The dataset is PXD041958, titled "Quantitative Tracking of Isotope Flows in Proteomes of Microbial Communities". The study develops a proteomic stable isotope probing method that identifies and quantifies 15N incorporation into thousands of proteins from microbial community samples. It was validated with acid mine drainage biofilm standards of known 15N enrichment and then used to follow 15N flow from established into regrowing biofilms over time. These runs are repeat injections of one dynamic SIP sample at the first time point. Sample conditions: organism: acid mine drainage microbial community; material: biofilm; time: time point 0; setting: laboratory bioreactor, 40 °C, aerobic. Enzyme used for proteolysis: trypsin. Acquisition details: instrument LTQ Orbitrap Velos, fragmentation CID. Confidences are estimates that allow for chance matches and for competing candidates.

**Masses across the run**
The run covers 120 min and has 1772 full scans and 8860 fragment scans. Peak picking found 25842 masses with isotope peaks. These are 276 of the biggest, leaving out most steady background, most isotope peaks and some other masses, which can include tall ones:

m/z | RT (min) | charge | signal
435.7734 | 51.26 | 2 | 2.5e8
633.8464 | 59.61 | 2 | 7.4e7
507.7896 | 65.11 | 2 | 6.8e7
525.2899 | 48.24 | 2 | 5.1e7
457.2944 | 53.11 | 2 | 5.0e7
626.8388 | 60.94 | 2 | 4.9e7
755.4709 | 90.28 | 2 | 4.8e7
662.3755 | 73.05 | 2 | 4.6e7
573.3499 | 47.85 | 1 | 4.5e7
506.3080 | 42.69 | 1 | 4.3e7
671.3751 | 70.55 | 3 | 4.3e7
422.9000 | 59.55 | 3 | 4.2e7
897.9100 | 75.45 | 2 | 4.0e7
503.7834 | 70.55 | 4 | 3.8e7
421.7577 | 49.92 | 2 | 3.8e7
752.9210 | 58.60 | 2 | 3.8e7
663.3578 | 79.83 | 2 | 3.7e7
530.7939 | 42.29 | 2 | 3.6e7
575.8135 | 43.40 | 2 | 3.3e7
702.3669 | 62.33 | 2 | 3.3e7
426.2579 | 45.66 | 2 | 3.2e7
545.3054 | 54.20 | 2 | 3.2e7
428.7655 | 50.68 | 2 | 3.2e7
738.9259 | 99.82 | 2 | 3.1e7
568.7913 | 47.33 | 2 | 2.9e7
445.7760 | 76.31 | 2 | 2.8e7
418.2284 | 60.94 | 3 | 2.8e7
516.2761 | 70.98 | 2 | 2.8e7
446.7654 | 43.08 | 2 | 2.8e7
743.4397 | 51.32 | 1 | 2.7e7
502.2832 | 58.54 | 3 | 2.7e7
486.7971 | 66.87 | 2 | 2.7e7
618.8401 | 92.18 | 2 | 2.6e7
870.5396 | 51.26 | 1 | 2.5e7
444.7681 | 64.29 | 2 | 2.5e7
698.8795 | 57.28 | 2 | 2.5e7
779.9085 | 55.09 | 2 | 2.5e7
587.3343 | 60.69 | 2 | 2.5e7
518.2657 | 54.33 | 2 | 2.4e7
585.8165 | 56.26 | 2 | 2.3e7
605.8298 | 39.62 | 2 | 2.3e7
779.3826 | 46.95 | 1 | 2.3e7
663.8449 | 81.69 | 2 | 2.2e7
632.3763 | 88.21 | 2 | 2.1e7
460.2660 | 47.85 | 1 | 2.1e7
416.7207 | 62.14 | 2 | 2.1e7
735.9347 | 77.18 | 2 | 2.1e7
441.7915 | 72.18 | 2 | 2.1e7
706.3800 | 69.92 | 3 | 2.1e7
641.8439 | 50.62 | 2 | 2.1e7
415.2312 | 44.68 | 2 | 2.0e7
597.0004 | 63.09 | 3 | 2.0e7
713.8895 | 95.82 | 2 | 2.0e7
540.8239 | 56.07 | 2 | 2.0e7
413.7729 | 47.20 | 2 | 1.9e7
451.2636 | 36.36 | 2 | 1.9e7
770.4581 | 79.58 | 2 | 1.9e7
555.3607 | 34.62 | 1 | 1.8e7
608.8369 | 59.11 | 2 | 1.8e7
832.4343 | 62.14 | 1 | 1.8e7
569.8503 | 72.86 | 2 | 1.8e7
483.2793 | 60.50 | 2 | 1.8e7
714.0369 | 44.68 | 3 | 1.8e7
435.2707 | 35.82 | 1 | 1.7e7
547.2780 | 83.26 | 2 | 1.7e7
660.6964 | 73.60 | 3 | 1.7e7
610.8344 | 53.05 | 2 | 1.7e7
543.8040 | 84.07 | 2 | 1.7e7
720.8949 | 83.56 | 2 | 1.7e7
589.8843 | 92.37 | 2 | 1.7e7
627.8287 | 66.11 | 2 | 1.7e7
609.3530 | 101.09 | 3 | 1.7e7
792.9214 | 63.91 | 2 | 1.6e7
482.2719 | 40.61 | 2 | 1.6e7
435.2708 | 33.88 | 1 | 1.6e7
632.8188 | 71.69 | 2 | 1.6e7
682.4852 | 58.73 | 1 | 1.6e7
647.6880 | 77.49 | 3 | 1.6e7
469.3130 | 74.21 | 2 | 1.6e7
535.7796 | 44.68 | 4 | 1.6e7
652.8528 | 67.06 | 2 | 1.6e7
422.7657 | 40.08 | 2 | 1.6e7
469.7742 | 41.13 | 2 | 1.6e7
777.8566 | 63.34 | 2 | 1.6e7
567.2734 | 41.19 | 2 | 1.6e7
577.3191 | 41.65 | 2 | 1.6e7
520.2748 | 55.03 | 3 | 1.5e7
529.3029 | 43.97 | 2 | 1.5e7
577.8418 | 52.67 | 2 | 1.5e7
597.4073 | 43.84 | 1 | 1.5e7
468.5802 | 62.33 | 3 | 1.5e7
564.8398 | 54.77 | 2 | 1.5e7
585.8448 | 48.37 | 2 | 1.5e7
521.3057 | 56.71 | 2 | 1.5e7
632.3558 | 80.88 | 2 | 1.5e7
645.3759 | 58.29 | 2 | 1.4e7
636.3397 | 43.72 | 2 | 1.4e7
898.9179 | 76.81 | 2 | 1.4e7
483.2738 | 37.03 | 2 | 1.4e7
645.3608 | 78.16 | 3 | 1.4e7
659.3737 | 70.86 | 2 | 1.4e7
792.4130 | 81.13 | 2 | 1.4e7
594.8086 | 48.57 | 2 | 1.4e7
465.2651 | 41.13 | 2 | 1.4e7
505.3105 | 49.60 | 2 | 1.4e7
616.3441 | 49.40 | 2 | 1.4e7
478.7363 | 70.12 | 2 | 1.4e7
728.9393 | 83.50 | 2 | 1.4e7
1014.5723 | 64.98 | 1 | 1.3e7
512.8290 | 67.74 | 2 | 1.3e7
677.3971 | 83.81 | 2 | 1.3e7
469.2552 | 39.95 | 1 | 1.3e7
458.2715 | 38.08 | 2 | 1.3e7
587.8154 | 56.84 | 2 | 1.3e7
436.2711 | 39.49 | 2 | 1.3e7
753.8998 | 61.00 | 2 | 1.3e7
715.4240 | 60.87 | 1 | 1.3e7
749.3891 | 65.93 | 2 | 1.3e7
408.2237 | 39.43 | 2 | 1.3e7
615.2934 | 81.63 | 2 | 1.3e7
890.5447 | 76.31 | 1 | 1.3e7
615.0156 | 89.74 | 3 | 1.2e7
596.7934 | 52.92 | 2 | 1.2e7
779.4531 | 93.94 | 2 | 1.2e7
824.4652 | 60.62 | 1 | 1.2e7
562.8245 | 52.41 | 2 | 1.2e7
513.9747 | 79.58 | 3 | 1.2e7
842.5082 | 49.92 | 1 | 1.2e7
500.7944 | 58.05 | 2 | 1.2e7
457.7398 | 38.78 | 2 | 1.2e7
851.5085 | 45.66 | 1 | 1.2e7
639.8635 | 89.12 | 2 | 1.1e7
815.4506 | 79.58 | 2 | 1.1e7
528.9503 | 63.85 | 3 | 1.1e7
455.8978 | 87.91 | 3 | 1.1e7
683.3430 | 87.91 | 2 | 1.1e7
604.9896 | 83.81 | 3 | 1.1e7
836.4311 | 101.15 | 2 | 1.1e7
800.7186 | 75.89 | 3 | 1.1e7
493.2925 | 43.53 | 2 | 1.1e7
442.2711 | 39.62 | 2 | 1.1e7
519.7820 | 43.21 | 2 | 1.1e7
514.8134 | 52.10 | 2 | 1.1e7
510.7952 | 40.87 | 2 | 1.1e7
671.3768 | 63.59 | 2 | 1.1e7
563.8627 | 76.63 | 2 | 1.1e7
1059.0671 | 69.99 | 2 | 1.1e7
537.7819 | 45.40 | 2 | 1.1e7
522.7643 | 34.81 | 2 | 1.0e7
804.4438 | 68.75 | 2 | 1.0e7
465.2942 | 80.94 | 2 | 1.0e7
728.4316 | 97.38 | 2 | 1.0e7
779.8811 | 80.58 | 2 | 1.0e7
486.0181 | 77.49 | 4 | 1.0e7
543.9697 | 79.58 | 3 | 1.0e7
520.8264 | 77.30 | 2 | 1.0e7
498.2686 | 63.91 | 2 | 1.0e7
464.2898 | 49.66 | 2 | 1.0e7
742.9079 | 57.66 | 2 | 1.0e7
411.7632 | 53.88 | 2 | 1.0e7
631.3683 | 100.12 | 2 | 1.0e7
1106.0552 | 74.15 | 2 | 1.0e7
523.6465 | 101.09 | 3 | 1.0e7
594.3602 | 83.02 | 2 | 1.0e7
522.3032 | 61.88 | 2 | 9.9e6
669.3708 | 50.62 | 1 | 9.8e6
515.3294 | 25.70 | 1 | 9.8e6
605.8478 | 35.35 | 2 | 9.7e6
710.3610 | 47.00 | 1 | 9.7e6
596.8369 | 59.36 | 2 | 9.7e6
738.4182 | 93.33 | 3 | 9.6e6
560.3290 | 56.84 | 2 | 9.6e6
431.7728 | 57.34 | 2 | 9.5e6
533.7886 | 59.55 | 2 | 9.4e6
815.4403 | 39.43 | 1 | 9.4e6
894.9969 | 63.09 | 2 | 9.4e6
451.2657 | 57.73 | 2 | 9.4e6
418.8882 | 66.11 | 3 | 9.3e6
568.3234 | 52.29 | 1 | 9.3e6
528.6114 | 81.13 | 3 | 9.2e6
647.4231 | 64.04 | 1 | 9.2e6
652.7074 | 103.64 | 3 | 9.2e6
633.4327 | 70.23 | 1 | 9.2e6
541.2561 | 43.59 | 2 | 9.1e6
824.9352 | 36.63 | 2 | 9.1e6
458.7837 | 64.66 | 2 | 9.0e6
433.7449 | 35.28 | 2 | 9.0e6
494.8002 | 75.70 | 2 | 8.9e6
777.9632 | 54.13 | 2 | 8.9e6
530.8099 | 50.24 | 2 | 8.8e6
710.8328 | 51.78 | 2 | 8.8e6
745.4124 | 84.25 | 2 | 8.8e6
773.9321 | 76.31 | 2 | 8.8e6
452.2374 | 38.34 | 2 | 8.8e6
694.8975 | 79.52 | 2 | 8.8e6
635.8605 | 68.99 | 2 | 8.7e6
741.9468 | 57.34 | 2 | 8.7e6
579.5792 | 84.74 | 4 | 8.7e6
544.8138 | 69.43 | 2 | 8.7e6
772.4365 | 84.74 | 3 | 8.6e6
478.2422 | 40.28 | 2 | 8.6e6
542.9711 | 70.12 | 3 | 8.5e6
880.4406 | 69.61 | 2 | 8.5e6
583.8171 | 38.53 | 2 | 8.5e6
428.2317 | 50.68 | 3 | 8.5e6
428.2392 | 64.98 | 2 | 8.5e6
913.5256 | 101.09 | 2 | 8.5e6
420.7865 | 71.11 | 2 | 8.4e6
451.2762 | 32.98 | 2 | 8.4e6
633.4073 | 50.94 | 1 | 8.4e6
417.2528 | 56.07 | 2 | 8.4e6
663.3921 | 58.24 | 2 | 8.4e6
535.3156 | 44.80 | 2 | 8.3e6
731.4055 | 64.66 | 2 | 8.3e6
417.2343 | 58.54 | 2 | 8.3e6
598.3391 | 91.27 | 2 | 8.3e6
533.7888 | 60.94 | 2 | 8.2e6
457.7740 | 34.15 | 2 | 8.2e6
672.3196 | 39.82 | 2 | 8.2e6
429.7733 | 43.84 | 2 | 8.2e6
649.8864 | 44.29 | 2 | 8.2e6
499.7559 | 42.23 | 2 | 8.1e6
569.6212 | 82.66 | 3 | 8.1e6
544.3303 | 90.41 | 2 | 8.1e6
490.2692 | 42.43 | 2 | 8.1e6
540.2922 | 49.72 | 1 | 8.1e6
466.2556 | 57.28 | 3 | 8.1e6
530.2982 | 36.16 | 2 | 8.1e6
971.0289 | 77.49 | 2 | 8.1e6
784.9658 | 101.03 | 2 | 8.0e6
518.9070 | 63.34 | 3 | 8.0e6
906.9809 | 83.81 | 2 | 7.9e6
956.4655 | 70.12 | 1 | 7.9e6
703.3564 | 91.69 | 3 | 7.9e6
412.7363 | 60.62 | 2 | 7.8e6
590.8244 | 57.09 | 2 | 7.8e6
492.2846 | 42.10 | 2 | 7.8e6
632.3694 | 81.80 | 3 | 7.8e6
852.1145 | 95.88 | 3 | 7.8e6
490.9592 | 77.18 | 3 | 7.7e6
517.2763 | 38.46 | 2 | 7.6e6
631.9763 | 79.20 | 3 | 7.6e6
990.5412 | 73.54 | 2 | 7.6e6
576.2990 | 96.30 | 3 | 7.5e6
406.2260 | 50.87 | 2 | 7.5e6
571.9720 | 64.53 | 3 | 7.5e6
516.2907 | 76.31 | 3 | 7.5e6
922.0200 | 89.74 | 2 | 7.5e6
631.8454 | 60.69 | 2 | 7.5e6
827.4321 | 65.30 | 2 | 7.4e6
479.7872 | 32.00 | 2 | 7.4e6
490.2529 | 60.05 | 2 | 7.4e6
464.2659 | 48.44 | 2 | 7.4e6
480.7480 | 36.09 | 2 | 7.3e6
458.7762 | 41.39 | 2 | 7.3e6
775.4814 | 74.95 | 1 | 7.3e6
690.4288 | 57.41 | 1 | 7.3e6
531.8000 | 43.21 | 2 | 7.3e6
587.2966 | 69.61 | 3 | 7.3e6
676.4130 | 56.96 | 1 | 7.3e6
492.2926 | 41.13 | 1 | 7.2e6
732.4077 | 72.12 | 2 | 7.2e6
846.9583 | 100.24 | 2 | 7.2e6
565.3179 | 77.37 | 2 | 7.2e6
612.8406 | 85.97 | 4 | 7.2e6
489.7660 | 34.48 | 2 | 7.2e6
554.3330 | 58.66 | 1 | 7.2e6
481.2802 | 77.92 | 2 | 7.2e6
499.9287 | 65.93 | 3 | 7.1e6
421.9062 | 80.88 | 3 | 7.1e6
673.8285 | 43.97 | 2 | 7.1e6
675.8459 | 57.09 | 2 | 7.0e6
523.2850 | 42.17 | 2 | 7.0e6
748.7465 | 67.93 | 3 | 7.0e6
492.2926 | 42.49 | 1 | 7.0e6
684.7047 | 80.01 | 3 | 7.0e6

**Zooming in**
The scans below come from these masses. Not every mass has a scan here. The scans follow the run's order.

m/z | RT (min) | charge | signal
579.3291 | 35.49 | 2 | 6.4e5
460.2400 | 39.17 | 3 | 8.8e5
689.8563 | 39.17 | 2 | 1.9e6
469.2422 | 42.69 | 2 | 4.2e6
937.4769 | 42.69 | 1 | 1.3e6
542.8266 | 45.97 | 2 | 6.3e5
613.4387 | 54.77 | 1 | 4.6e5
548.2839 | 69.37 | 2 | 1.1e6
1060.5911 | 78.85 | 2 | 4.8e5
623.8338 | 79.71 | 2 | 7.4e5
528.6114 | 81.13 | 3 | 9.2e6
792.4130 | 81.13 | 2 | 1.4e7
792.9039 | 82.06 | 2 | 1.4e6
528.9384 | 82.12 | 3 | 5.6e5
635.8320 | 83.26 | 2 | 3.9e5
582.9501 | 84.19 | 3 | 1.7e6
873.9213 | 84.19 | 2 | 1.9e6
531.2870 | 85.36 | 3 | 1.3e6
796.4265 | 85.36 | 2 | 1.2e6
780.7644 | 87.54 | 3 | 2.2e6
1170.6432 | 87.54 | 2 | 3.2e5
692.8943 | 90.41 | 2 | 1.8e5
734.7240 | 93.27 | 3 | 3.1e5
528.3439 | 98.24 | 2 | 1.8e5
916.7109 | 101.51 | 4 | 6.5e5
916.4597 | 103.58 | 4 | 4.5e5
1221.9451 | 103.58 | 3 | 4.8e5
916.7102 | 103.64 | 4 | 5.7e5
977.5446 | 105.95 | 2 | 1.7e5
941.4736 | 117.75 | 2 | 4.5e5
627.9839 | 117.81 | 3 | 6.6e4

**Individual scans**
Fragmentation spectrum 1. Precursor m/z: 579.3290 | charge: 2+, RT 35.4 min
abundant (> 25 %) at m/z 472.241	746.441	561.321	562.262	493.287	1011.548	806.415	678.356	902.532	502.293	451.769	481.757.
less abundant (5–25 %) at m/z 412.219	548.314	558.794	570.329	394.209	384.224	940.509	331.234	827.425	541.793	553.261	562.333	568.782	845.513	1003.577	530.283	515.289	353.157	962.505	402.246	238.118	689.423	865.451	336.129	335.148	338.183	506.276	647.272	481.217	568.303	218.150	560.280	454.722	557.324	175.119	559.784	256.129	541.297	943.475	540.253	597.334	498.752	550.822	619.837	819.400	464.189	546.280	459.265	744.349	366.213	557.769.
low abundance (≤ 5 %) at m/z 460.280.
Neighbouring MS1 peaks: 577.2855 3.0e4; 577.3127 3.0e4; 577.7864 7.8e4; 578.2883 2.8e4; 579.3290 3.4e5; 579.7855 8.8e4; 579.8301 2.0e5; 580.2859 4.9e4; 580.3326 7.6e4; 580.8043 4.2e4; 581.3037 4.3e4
Peak annotations:
* 218.150 = y2
* 331.234 = y3
* 460.280 = y4
* 561.321 = y5
* 689.423 = y6
* 746.441 = y7
* 845.513 = y8
* 902.532 = y9
* 451.769 = y9++
* 1003.577 = y10
* 502.293 = y10++
* 550.822 = y11++
* 256.129 = b3
* 412.219 = b5
* 597.334 = b7
* 827.425 = b9
* 940.509 = b10
* 1011.548 = b11
* 506.276 = b11++
* 493.287 = y10-H2O++
* 238.118 = b3-H2O
* 394.209 = b5-H2O
* 384.224 = a5
* 570.329 = prec-H2O++
Candidate: GPTGVGKTELAK
Confidence: secure, 99%
Other candidates: nothing close

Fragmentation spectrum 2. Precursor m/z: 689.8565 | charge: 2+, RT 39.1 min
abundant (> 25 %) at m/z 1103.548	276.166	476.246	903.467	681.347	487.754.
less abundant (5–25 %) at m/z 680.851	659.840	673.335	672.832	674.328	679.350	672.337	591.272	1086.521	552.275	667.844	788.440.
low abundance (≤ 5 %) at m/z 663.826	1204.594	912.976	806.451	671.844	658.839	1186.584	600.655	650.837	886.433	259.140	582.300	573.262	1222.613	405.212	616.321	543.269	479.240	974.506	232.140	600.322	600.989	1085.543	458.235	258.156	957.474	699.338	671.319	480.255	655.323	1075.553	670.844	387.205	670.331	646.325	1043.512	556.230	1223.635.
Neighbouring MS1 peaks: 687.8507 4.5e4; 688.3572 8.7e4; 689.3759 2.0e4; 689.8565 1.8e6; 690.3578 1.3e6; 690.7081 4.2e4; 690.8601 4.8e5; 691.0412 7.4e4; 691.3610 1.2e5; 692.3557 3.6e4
Peak annotations:
* 476.246 = y4
* 591.272 = y5
* 616.321 = y10++
* 405.212 = b3
* 788.440 = b6
* 903.467 = b7
* 974.506 = b8
* 487.754 = b8++
* 1103.548 = b9
* 552.275 = b9++
* 1204.594 = b10
* 258.156 = y2-H2O
* 458.235 = y4-H2O
* 573.262 = y5-H2O
* 387.205 = b3-H2O
* 886.433 = b7-NH3
* 957.474 = b8-NH3
* 479.240 = b8-NH3++
* 1085.543 = b9-H2O
* 1086.521 = b9-NH3
* 543.269 = b9-H2O++
* 1186.584 = b10-H2O
* 1075.553 = a9
* 680.851 = prec-H2O++
* 681.347 = prec-NH3++
Candidate: FKENLRDAETR
Confidence: secure, 99%
Other candidates: nothing close

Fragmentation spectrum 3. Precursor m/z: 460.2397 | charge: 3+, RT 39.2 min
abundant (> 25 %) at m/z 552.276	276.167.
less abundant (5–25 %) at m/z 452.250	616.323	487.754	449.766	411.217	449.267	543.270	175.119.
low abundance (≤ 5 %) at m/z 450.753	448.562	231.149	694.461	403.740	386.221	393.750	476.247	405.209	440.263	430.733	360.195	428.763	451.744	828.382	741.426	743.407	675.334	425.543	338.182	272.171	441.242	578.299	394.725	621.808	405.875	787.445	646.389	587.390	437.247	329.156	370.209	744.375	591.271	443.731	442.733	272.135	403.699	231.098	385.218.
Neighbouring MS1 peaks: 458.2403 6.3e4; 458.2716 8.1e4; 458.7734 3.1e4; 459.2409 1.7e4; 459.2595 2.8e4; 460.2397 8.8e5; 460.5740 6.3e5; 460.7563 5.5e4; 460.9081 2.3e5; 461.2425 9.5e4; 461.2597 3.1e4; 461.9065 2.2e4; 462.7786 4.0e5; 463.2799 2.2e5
Same neutral mass as scan 2, at another charge and at about the same time. Recurring here: that scan's b3, b8++, b9++, y4, y5 and y10++.
Peak annotations:
* 175.119 = y1
* 476.247 = y4
* 591.271 = y5
* 430.733 = y7++
* 616.323 = y10++
* 411.217 = y10+++
* 276.167 = b2
* 405.209 = b3
* 394.725 = b6++
* 487.754 = b8++
* 552.276 = b9++
* 443.731 = b7-NH3++
* 543.270 = b9-H2O++
* 231.098 = internal-ET
* 272.135 = internal-RD
* 385.218 = internal-LRD
Candidate: FKENLRDAETR
Confidence: secure, 99%
Other candidates: nothing close

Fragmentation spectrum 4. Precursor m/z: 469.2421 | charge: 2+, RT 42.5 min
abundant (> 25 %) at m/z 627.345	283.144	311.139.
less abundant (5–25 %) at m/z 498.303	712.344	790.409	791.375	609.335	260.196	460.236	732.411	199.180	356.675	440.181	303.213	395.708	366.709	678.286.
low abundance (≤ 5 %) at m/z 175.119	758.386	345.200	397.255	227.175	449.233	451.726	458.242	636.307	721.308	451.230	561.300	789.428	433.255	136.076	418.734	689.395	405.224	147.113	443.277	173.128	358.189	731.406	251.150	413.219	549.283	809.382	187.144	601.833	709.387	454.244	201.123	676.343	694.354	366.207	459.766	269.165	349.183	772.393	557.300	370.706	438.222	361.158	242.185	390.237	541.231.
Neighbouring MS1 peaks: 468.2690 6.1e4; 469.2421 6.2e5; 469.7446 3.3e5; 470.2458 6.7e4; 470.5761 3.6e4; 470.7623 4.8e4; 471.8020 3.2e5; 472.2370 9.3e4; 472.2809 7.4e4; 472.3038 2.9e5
Peak annotations:
* 147.113 = y1
* 260.196 = y2
* 397.255 = y3
* 498.303 = y4
* 627.345 = y5
* 790.409 = y6
* 395.708 = y6++
* 311.139 = b2
* 440.181 = b3
* 541.231 = b4
* 678.286 = b5
* 791.375 = b6
* 242.185 = y2-H2O
* 609.335 = y5-H2O
* 772.393 = y6-H2O
* 283.144 = a2
* 460.236 = prec-H2O++
* 251.150 = internal-HL
* 136.076 = imm. Y
Candidate: FYETHLK
Confidence: secure, 99%
Other candidates: nothing close

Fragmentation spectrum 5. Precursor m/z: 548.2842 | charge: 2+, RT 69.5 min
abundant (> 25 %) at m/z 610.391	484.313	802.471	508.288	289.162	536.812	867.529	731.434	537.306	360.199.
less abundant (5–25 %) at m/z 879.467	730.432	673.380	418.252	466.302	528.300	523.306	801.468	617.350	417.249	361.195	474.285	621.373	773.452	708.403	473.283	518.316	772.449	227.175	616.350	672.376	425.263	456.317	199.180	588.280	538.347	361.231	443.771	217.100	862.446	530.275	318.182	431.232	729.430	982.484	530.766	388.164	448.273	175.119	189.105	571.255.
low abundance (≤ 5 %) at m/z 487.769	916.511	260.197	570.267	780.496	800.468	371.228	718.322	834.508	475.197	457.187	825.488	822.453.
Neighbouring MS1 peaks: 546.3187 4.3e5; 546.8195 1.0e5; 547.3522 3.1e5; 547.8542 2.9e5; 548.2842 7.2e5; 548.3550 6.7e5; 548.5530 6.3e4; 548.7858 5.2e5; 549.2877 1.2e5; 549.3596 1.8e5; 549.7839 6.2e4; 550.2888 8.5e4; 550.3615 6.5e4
Peak annotations:
* 175.119 = y1
* 508.288 = y4
* 621.373 = y5
* 708.403 = y6
* 822.453 = y7
* 879.467 = y8
* 982.484 = y9
* 217.100 = b2
* 388.164 = b4
* 475.197 = b5
* 588.280 = b6
* 862.446 = y8-NH3
* 431.232 = y8-H2O++
* 457.187 = b5-H2O
* 570.267 = b6-H2O
* 571.255 = b6-NH3
* 718.322 = b7-NH3
* 189.105 = a2
Candidate: ICGNSIFSVR
Confidence: secure, 99%
Other candidates: nothing close

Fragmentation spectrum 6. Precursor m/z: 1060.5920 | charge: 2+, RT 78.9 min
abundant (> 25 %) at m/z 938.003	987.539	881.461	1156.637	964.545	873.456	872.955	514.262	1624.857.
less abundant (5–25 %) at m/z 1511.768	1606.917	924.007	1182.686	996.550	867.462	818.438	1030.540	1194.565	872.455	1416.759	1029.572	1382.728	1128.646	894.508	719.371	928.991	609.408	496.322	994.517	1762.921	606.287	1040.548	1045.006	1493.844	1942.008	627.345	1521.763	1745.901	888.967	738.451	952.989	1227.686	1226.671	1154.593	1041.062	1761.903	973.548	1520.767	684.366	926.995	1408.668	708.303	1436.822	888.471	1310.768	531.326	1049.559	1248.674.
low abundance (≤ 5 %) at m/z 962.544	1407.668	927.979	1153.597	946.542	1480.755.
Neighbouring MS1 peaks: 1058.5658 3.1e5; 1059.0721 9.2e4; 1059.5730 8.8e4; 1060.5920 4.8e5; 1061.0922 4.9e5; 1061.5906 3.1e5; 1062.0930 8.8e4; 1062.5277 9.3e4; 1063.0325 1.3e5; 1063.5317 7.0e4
Peak annotations: none made
Candidate: unidentified

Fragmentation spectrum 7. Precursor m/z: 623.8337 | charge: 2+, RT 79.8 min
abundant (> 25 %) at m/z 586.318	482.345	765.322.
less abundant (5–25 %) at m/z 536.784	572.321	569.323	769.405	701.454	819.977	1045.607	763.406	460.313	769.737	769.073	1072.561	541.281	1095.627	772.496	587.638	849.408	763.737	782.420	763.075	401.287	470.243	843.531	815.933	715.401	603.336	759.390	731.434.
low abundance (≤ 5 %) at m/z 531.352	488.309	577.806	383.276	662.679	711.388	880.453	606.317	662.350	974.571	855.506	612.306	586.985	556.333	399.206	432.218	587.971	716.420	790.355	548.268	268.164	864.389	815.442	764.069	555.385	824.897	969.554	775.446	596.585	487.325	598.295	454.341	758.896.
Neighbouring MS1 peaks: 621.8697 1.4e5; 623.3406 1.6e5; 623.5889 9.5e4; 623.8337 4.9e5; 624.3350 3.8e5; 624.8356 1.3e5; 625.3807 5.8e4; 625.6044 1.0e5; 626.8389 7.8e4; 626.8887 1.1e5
Peak annotations: none made
Candidate: none found

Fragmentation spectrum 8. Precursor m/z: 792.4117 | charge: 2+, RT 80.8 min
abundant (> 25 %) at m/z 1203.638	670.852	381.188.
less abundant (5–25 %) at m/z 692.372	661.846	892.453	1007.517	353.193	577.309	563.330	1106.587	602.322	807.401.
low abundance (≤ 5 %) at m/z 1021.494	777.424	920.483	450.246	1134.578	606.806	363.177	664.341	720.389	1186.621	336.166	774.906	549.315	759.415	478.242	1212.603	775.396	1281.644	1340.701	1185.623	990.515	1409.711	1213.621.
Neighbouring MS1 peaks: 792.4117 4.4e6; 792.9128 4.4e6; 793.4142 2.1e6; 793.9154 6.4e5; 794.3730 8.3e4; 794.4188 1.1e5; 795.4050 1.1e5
Peak annotations:
* 450.246 = y3
* 563.330 = y4
* 692.372 = y5
* 807.401 = y6
* 920.483 = y7
* 1007.517 = y8
* 1106.587 = y9
* 1203.638 = y10
* 602.322 = y10++
* 1340.701 = y11
* 670.852 = y11++
* 720.389 = y12++
* 381.188 = b4
* 478.242 = b5
* 577.309 = b6
* 664.341 = b7
* 777.424 = b8
* 892.453 = b9
* 1021.494 = b10
* 1134.578 = b11
* 1281.644 = b12
* 1409.711 = b13
* 1185.623 = y10-H2O
* 661.846 = y11-H2O++
* 363.177 = b4-H2O
* 759.415 = b8-H2O
* 353.193 = a4
* 549.315 = a6
* 1186.621 = y10-H2O M+1
Candidate: SGVHPVSLDELFQR
Confidence: secure, 99%
Other candidates: nothing close

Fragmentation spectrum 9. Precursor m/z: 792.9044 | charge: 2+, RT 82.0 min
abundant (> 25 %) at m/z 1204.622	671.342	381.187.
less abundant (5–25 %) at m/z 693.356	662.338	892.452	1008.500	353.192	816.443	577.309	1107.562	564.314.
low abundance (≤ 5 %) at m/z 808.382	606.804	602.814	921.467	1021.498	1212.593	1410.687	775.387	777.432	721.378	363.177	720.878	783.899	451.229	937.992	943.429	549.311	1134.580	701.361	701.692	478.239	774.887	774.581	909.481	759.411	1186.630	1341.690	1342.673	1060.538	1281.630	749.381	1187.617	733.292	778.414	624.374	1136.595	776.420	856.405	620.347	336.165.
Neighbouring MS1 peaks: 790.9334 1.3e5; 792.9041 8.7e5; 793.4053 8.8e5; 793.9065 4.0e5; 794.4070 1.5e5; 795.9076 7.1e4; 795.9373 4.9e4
Compared with scan 8, this peptide measures about 0.99 Da heavier. The peaks in common include scan 8's b4, b5, b6, b8, b9, b10 and b11. Moved by the same mass: that scan's b13 to 1410.687, y3 to 451.229, y4 to 564.314, y5 to 693.356, y6 to 808.382.
Peak annotations:
* 451.229 = y3
* 564.314 = y4
* 693.356 = y5
* 808.382 = y6
* 921.467 = y7
* 1008.500 = y8
* 1107.562 = y9
* 1204.622 = y10
* 602.814 = y10++
* 1341.690 = y11
* 671.342 = y11++
* 720.878 = y12++
* 749.381 = y13++
* 381.187 = b4
* 478.239 = b5
* 577.309 = b6
* 777.432 = b8
* 892.452 = b9
* 1021.498 = b10
* 1134.580 = b11
* 1410.687 = b13
* 662.338 = y11-H2O++
* 363.177 = b4-H2O
* 759.411 = b8-H2O
* 353.192 = a4
* 549.311 = a6
* 783.899 = prec-H2O++
* 721.378 = y12++ M+1
Candidate: SGVHPVSLDELFQ[Deamidated]R
Confidence: secure, 98%
Other candidates: nothing close

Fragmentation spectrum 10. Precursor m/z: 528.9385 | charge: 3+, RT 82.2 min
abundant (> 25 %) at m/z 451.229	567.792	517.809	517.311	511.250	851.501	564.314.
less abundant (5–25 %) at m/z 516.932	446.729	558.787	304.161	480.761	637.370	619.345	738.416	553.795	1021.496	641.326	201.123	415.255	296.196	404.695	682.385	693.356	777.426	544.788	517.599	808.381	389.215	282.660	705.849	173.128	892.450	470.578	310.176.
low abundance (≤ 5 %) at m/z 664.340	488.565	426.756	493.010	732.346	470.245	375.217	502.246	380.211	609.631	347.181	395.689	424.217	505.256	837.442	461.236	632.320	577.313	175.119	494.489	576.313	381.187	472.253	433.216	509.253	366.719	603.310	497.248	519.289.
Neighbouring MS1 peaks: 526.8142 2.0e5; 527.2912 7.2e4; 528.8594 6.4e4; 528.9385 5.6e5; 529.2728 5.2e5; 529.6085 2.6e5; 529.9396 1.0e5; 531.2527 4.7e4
The same neutral mass as scan 9, at another charge and at about the same time. Recurring here: that scan's b6, b8, b9, b10, y3, y4, y5 and y6.
Peak annotations:
* 175.119 = y1
* 304.161 = y2
* 451.229 = y3
* 564.314 = y4
* 282.660 = y4++
* 693.356 = y5
* 347.181 = y5++
* 808.381 = y6
* 404.695 = y6++
* 461.236 = y7++
* 381.187 = b4
* 577.313 = b6
* 664.340 = b7
* 777.426 = b8
* 389.215 = b8++
* 892.450 = b9
* 446.729 = b9++
* 1021.496 = b10
* 511.250 = b10++
* 567.792 = b11++
* 641.326 = b12++
* 705.849 = b13++
* 433.216 = y3-H2O
* 395.689 = y6-H2O++
* 380.211 = b8-H2O++
* 502.246 = b10-H2O++
* 558.787 = b11-H2O++
* 632.320 = b12-H2O++
* 173.128 = internal-SL-CO
* 201.123 = internal-SL
Candidate: SGVHPVSLDELFQ[Deamidated]R
Confidence: secure, 99%
Other candidates: nothing close

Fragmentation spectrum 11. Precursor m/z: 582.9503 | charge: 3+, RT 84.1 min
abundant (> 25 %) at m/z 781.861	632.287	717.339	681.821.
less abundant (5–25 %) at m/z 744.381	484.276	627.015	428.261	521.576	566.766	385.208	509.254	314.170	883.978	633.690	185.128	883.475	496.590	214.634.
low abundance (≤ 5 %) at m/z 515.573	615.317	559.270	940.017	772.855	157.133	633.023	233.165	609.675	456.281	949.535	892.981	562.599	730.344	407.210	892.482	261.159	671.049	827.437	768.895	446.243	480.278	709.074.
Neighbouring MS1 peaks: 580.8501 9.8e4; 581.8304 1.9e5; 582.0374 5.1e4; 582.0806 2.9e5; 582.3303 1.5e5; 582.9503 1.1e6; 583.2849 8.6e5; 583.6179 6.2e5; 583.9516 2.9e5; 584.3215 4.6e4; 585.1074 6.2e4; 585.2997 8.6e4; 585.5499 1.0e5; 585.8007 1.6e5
Peak annotations:
* 446.243 = y4
* 407.210 = y7++
* 509.254 = y9++
* 566.766 = y10++
* 632.287 = y11++
* 681.821 = y12++
* 717.339 = y13++
* 781.861 = y14++
* 521.576 = y14+++
* 559.270 = y15+++
* 185.128 = b2
* 314.170 = b3
* 385.208 = b4
* 484.276 = b5
* 615.317 = b6
* 730.344 = b7
* 772.855 = y14-H2O++
* 157.133 = a2
* 456.281 = a5
Candidate: ALEAVMDGFHVMPMAK
Confidence: secure, 99%
Other candidates: nothing close

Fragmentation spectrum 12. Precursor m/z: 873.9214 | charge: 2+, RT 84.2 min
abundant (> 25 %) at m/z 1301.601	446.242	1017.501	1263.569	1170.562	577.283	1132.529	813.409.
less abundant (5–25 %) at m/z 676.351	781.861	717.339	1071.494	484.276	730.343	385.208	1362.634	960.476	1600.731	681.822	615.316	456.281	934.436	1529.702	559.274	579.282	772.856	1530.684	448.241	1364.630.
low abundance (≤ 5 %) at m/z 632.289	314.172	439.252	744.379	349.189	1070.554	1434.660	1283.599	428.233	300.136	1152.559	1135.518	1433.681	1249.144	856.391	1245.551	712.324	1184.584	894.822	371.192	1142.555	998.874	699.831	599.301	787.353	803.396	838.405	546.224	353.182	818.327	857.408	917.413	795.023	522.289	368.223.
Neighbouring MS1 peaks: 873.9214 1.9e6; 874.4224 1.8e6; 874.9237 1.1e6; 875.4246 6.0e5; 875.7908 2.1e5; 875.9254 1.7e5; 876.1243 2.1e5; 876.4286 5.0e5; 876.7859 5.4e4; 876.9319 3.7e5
Same neutral mass as scan 11, at another charge and at about the same time. Recurring here: that scan's b5, b6, b7, y4, y11++, y12++, y13++ and y14++.
Peak annotations:
* 349.189 = y3
* 446.242 = y4
* 577.283 = y5
* 676.351 = y6
* 813.409 = y7
* 960.476 = y8
* 1017.501 = y9
* 1132.529 = y10
* 1263.569 = y11
* 632.289 = y11++
* 1362.634 = y12
* 681.822 = y12++
* 1433.681 = y13
* 717.339 = y13++
* 781.861 = y14++
* 838.405 = y15++
* 314.172 = b3
* 385.208 = b4
* 484.276 = b5
* 615.316 = b6
* 730.343 = b7
* 934.436 = b9
* 1071.494 = b10
* 1170.562 = b11
* 1301.601 = b12
* 699.831 = b13++
* 1529.702 = b14
* 1600.731 = b15
* 428.233 = y4-H2O
* 1245.551 = y11-H2O
* 772.856 = y14-H2O++
* 1152.559 = b11-H2O
* 1283.599 = b12-H2O
* 456.281 = a5
* 300.136 = internal-PMA
Candidate: ALEAVMDGFHVMPMAK
Confidence: secure, 99%
Other candidates: nothing close

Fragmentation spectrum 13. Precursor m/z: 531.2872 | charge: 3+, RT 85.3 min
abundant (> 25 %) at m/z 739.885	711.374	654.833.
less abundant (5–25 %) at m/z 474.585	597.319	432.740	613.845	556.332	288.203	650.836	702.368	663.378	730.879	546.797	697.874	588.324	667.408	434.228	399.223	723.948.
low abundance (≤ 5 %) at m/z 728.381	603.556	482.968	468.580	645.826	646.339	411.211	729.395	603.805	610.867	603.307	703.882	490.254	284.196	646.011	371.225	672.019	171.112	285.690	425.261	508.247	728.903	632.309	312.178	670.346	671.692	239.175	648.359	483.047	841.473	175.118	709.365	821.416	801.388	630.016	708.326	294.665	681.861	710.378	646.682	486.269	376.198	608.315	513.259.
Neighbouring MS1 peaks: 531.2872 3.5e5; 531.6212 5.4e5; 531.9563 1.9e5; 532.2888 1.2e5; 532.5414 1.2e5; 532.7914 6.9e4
Peak annotations:
* 175.118 = y1
* 312.178 = y2
* 425.261 = y3
* 588.324 = y4
* 294.665 = y4++
* 376.198 = y5++
* 432.740 = y6++
* 490.254 = y7++
* 546.797 = y8++
* 597.319 = y9++
* 654.833 = y10++
* 711.374 = y11++
* 474.585 = y11+++
* 739.885 = y12++
* 171.112 = b2
* 284.196 = b3
* 399.223 = b4
* 728.381 = b7
* 841.473 = b8
* 709.365 = b12++
* 645.826 = y10-H2O++
* 702.368 = y11-H2O++
* 730.879 = y12-H2O++
* 710.378 = b7-H2O
Candidate: LGIDTIDLYYLHR
Confidence: secure, 99%
Other candidates: nothing close

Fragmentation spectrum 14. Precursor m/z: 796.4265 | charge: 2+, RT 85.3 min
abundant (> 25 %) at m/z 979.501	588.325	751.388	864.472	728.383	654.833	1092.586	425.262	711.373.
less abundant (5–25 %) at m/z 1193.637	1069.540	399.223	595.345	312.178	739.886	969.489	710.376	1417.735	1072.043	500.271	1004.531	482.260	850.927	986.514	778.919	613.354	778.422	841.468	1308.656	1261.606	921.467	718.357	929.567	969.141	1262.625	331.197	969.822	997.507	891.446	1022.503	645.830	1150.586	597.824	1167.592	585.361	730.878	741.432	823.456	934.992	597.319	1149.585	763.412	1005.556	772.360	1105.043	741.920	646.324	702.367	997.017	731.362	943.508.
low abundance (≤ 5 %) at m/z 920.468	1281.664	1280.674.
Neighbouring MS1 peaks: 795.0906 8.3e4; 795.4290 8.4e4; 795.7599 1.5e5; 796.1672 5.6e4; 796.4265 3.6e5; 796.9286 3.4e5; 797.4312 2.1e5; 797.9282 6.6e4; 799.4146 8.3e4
The same neutral mass as scan 13, in a different charge state and at about the same time. Recurring here: scan 13's b8, y2, y3, y4, y9++, y10++, y11++ and y12++.
Peak annotations:
* 312.178 = y2
* 425.262 = y3
* 588.325 = y4
* 751.388 = y5
* 864.472 = y6
* 979.501 = y7
* 1092.586 = y8
* 1193.637 = y9
* 597.319 = y9++
* 1308.656 = y10
* 654.833 = y10++
* 711.373 = y11++
* 739.886 = y12++
* 399.223 = b4
* 500.271 = b5
* 613.354 = b6
* 728.383 = b7
* 841.468 = b8
* 1004.531 = b9
* 1167.592 = b10
* 1280.674 = b11
* 1417.735 = b12
* 645.830 = y10-H2O++
* 646.324 = y10-NH3++
* 702.367 = y11-H2O++
* 730.878 = y12-H2O++
* 482.260 = b5-H2O
* 595.345 = b6-H2O
* 710.376 = b7-H2O
* 823.456 = b8-H2O
* 986.514 = b9-H2O
* 1149.585 = b10-H2O
* 585.361 = a6
* 597.824 = y9++ M+1
* 1150.586 = b10-H2O M+1
Candidate: LGIDTIDLYYLHR
Confidence: secure, 99%
Other candidates: nothing close

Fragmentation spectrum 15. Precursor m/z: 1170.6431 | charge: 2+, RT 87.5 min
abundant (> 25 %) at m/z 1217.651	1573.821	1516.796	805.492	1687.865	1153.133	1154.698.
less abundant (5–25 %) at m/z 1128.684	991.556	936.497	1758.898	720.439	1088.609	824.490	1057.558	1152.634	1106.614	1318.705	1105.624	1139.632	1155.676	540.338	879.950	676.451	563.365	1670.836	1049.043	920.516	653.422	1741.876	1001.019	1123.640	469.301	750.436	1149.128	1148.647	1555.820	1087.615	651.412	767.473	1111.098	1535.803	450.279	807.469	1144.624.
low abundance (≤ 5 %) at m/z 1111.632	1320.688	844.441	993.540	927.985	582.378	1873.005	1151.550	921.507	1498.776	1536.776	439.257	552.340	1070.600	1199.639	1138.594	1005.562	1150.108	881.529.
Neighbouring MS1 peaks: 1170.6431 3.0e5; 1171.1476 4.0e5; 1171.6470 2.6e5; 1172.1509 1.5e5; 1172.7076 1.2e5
Peak annotations:
* 450.279 = y3
* 563.365 = y4
* 676.451 = y5
* 805.492 = y6
* 920.516 = y7
* 991.556 = y8
* 1217.651 = y10
* 1318.705 = y11
* 1516.796 = y13
* 1573.821 = y14
* 1687.865 = y15
* 844.441 = y15++
* 1758.898 = y16
* 879.950 = y16++
* 936.497 = y17++
* 1001.019 = y18++
* 1057.558 = y19++
* 469.301 = b4
* 582.378 = b5
* 653.422 = b6
* 767.473 = b7
* 824.490 = b8
* 1123.640 = b11
* 1535.803 = b15
* 1199.639 = y10-H2O
* 1498.776 = y13-H2O
* 1555.820 = y14-H2O
* 1670.836 = y15-NH3
* 1741.876 = y16-NH3
* 927.985 = y17-NH3++
* 1049.043 = y19-NH3++
* 750.436 = b7-NH3
* 807.469 = b8-NH3
* 1005.562 = b10-NH3
* 1105.624 = b11-H2O
* 1106.614 = b11-NH3
* 1873.005 = b18-H2O
Candidate: IILELANGPTTPEADEILFKR
Confidence: secure, 99%
Other candidates: nothing close

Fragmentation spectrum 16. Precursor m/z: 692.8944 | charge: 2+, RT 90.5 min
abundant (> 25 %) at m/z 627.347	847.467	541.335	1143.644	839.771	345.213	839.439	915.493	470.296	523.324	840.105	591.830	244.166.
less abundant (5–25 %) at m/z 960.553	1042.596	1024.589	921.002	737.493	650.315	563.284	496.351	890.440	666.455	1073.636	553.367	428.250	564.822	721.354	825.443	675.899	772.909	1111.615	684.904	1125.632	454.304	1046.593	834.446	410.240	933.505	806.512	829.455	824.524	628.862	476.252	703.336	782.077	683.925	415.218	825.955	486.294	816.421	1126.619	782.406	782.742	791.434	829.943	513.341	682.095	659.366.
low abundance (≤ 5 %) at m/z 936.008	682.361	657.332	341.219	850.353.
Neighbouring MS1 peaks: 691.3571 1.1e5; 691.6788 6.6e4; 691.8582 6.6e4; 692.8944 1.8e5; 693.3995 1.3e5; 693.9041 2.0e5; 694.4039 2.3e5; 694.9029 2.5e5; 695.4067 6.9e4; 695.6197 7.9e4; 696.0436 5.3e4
Peak annotations: none made
Candidate: unidentified

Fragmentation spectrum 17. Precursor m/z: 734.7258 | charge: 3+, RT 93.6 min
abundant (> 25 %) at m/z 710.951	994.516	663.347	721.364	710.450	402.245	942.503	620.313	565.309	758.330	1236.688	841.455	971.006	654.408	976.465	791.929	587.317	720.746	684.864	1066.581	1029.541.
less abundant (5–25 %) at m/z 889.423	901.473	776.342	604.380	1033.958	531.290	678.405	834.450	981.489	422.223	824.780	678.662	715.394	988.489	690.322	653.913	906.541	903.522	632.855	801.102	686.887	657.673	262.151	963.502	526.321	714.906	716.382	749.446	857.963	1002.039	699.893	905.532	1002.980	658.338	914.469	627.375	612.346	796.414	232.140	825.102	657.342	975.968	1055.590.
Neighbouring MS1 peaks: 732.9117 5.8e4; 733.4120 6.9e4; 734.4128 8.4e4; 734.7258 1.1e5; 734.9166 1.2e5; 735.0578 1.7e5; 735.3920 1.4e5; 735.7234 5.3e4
Peak annotations:
* 262.151 = y2
* 620.313 = y5
* 721.364 = y6
* 834.450 = y7
* 963.502 = y8
* 587.317 = y10++
* 686.887 = y12++
* 857.963 = y15++
* 901.473 = y16++
* 994.516 = y17++
* 663.347 = y17+++
* 1029.541 = b9
* 684.864 = b12++
* 791.929 = b14++
* 914.469 = b16++
* 971.006 = b17++
Candidate: TIWSNQ[Deamidated]VKAPLEITNMLSR
Confidence: uncertain, 60%
Other candidates: TIWSN[Deamidated]QVKAPLEITNMLSR (uncertain, 40%)
The doubt is over which residue is modified.

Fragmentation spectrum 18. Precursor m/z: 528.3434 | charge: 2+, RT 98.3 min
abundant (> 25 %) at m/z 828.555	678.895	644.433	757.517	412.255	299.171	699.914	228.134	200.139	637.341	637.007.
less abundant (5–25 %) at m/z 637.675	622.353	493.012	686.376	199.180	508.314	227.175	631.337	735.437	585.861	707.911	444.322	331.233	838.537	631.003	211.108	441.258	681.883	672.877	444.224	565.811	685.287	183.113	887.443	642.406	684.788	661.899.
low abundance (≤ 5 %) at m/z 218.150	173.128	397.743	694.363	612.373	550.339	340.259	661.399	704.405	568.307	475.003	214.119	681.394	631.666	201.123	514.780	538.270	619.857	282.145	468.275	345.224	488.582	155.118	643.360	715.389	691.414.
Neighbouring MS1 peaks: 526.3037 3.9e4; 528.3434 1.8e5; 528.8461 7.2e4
Peak annotations:
* 218.150 = y2
* 331.233 = y3
* 444.322 = y4
* 644.433 = y6
* 757.517 = y7
* 828.555 = y8
* 228.134 = b2
* 299.171 = b3
* 412.255 = b4
* 612.373 = b6
* 838.537 = b8
* 201.123 = y2-NH3
* 211.108 = b2-NH3
* 282.145 = b3-NH3
* 508.314 = b5-NH3
* 200.139 = a2
* 199.180 = internal-IL-CO
* 227.175 = internal-IL
Candidate: NLAILSLLAK
Confidence: secure, 99%
Other candidates: nothing close

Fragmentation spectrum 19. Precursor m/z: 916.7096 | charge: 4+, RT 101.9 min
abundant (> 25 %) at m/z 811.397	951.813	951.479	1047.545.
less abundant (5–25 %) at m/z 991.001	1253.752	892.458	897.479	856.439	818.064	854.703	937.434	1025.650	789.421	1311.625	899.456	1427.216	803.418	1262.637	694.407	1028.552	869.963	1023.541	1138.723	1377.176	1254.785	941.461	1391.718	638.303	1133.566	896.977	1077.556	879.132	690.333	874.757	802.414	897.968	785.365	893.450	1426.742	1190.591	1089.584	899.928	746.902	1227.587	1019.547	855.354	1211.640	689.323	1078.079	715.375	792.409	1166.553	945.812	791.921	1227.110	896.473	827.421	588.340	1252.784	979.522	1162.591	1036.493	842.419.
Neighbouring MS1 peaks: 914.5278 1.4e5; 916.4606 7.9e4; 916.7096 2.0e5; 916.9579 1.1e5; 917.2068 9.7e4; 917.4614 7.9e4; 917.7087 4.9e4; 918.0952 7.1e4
Peak annotations: none made
Candidate: none found

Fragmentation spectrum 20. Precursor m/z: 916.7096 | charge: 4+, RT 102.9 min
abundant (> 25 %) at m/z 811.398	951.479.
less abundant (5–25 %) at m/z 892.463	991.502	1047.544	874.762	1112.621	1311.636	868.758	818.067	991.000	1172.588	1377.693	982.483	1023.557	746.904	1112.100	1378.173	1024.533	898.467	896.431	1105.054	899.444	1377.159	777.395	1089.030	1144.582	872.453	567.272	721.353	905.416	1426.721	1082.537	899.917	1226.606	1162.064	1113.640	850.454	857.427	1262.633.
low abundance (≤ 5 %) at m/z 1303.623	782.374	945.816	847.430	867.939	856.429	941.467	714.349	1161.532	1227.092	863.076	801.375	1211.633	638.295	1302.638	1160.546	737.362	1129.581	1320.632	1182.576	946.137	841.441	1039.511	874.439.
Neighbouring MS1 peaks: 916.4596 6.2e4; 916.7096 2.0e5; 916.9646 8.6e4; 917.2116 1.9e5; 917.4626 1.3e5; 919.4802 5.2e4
Peak annotations:
* 567.272 = y5
* 714.349 = y6
* 811.398 = y7
* 1023.557 = y9
* 1211.633 = y11
* 874.439 = y25+++
* 1129.581 = b13
* 746.904 = b16++
* 847.430 = b18++
* 941.467 = b20++
* 991.000 = b21++
* 1047.544 = b22++
* 1105.054 = b23++
* 1162.064 = b25++
* 1226.606 = b26++
* 1320.632 = b28++
* 1377.159 = b29++
* 1426.721 = b30++
* 892.463 = y8-H2O
* 1302.638 = y25-NH3++
* 1024.533 = b12-H2O
* 982.483 = b21-NH3++
* 1311.636 = b28-H2O++
* 991.502 = b21++ M+1
Candidate: MAGIGGQGVVTASHILSNGMVIN[Deamidated]GGESTLVPFFGSEK as its M+1 isotope
Confidence: probable, 85%
Other candidates: nothing close

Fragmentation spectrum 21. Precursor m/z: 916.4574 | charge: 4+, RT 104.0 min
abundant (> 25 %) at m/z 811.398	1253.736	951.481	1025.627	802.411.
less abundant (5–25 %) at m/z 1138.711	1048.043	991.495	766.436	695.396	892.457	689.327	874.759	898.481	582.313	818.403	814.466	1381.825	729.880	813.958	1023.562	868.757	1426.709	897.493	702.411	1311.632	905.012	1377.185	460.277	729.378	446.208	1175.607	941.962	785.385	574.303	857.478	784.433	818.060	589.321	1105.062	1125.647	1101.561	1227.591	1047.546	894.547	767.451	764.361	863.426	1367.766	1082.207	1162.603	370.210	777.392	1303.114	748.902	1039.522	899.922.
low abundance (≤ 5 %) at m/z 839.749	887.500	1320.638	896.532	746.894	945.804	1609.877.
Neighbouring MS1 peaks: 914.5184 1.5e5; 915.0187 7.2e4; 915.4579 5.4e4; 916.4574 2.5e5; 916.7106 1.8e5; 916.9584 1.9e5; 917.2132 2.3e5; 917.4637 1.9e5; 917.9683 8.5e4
Peak annotations:
* 811.398 = y7
* 1023.562 = y9
* 746.894 = b16++
* 941.962 = b20++
* 991.495 = b21++
* 1048.043 = b22++
* 1105.062 = b23++
* 1320.638 = b28++
* 1377.185 = b29++
* 1426.709 = b30++
* 892.457 = y8-H2O
* 1039.522 = b22-NH3++
* 1311.632 = b28-H2O++
Candidate: MAGIGGQGVVTASHILSN[Deamidated]GMVINGGESTLVPFFGSEK
Confidence: uncertain, 50%
Other candidates: MAGIGGQ[Deamidated]GVVTASHILSNGMVINGGESTLVPFFGSEK (outside chance, 5%)
The doubt is over which residue is modified.

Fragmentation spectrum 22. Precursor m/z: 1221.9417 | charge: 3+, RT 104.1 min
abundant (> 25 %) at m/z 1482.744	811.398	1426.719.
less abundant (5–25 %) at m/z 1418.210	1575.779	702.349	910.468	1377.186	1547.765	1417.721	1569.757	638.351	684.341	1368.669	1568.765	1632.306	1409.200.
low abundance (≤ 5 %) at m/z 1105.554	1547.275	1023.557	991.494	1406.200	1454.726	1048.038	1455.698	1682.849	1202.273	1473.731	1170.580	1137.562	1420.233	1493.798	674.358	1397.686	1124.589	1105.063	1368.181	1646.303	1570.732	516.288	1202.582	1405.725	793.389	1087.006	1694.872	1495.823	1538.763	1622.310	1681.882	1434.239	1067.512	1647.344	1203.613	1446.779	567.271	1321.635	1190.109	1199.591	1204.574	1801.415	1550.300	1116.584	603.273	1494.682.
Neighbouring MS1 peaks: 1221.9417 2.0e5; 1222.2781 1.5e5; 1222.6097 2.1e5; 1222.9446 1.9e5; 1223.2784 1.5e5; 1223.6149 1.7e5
Peak annotations:
* 567.271 = y5
* 811.398 = y7
* 910.468 = y8
* 1023.557 = y9
* 1124.589 = y10
* 1397.686 = y13
* 1454.726 = y14
* 1568.765 = y15
* 1493.798 = b16
* 1694.872 = b18
* 991.494 = b21++
* 1048.038 = b22++
* 1105.063 = b23++
* 1377.186 = b29++
* 1426.719 = b30++
* 1622.310 = b33++
* 793.389 = y7-H2O
* 1190.109 = y23-NH3++
* 1368.181 = b29-H2O++
* 1368.669 = b29-NH3++
* 1417.721 = b30-H2O++
* 1418.210 = b30-NH3++
* 1569.757 = y15 M+1
Candidate: MAGIGGQ[Deamidated]GVVTASHILSNGMVINGGESTLVPFFGSEK as its M+1 isotope
Confidence: uncertain, 45%
Other candidates: MAGIGGQGVVTASHILSN[Deamidated]GMVIN[Deamidated]GGESTLVPFFGSEK (outside chance, 15%); MAGIGGQGVVTASHILSNGMVIN[Deamidated]GGESTLVPFFGSEK as its M+1 isotope (outside chance, 15%); MAGIGGQ[Deamidated]GVVTASHILSNGMVIN[Deamidated]GGESTLVPFFGSEK (outside chance, 10%)

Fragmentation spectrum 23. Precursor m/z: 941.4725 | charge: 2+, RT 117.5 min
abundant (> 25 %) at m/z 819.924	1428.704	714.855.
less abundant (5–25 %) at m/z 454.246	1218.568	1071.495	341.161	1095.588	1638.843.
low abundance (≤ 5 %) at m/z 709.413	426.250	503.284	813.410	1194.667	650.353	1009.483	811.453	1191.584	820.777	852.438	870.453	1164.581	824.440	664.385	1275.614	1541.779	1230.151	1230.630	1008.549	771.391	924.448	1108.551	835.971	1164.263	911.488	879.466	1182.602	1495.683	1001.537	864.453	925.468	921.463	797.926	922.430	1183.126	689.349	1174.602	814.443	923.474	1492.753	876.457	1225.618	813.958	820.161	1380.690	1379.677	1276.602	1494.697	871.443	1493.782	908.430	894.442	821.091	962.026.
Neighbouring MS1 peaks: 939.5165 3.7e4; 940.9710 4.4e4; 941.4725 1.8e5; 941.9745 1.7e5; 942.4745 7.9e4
Peak annotations:
* 503.284 = y4
* 650.353 = y5
* 813.410 = y6
* 1071.495 = y8
* 1218.568 = y9
* 1428.704 = y11
* 714.855 = y11++
* 1541.779 = y12
* 771.391 = y12++
* 1638.843 = y13
* 819.924 = y13++
* 341.161 = b3
* 454.246 = b4
* 664.385 = b6
* 811.453 = b7
* 1379.677 = b11
* 1494.697 = b12
* 924.448 = y7-H2O
* 426.250 = a4
* 1380.690 = b11 M+1
Candidate: GWPLPLFEEYFDQIK
Confidence: secure, 99%
Other candidates: nothing close

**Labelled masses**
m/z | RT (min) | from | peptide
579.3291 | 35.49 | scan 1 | GPTGVGKTELAK
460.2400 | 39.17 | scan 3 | FKENLRDAETR
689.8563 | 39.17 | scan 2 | FKENLRDAETR
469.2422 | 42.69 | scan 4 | FYETHLK
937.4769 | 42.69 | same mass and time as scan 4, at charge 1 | FYETHLK
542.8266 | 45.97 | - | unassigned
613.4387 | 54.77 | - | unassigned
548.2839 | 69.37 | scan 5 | ICGNSIFSVR
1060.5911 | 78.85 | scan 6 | unassigned
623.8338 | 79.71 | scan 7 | unassigned
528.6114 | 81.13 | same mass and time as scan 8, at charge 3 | SGVHPVSLDELFQR
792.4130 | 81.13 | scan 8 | SGVHPVSLDELFQR
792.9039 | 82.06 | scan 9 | SGVHPVSLDELFQ[Deamidated]R
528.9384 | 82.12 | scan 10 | SGVHPVSLDELFQ[Deamidated]R
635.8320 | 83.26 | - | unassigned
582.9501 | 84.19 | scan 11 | ALEAVMDGFHVMPMAK
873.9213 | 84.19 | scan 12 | ALEAVMDGFHVMPMAK
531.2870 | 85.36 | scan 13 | LGIDTIDLYYLHR
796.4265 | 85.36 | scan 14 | LGIDTIDLYYLHR
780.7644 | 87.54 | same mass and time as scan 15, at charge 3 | IILELANGPTTPEADEILFKR
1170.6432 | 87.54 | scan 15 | IILELANGPTTPEADEILFKR
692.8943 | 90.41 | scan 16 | unassigned
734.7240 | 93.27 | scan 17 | TIWSNQ[Deamidated]VKAPLEITNMLSR (site uncertain)
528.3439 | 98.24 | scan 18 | NLAILSLLAK
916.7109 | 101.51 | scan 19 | unassigned
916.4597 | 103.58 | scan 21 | MAGIGGQGVVTASHILSN[Deamidated]GMVINGGESTLVPFFGSEK (only a guess)
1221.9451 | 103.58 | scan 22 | MAGIGGQ[Deamidated]GVVTASHILSNGMVINGGESTLVPFFGSEK as its M+1 isotope (modification uncertain)
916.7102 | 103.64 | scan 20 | MAGIGGQGVVTASHILSNGMVIN[Deamidated]GGESTLVPFFGSEK as its M+1 isotope
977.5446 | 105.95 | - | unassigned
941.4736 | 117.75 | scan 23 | GWPLPLFEEYFDQIK
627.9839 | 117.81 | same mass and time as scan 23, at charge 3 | GWPLPLFEEYFDQIK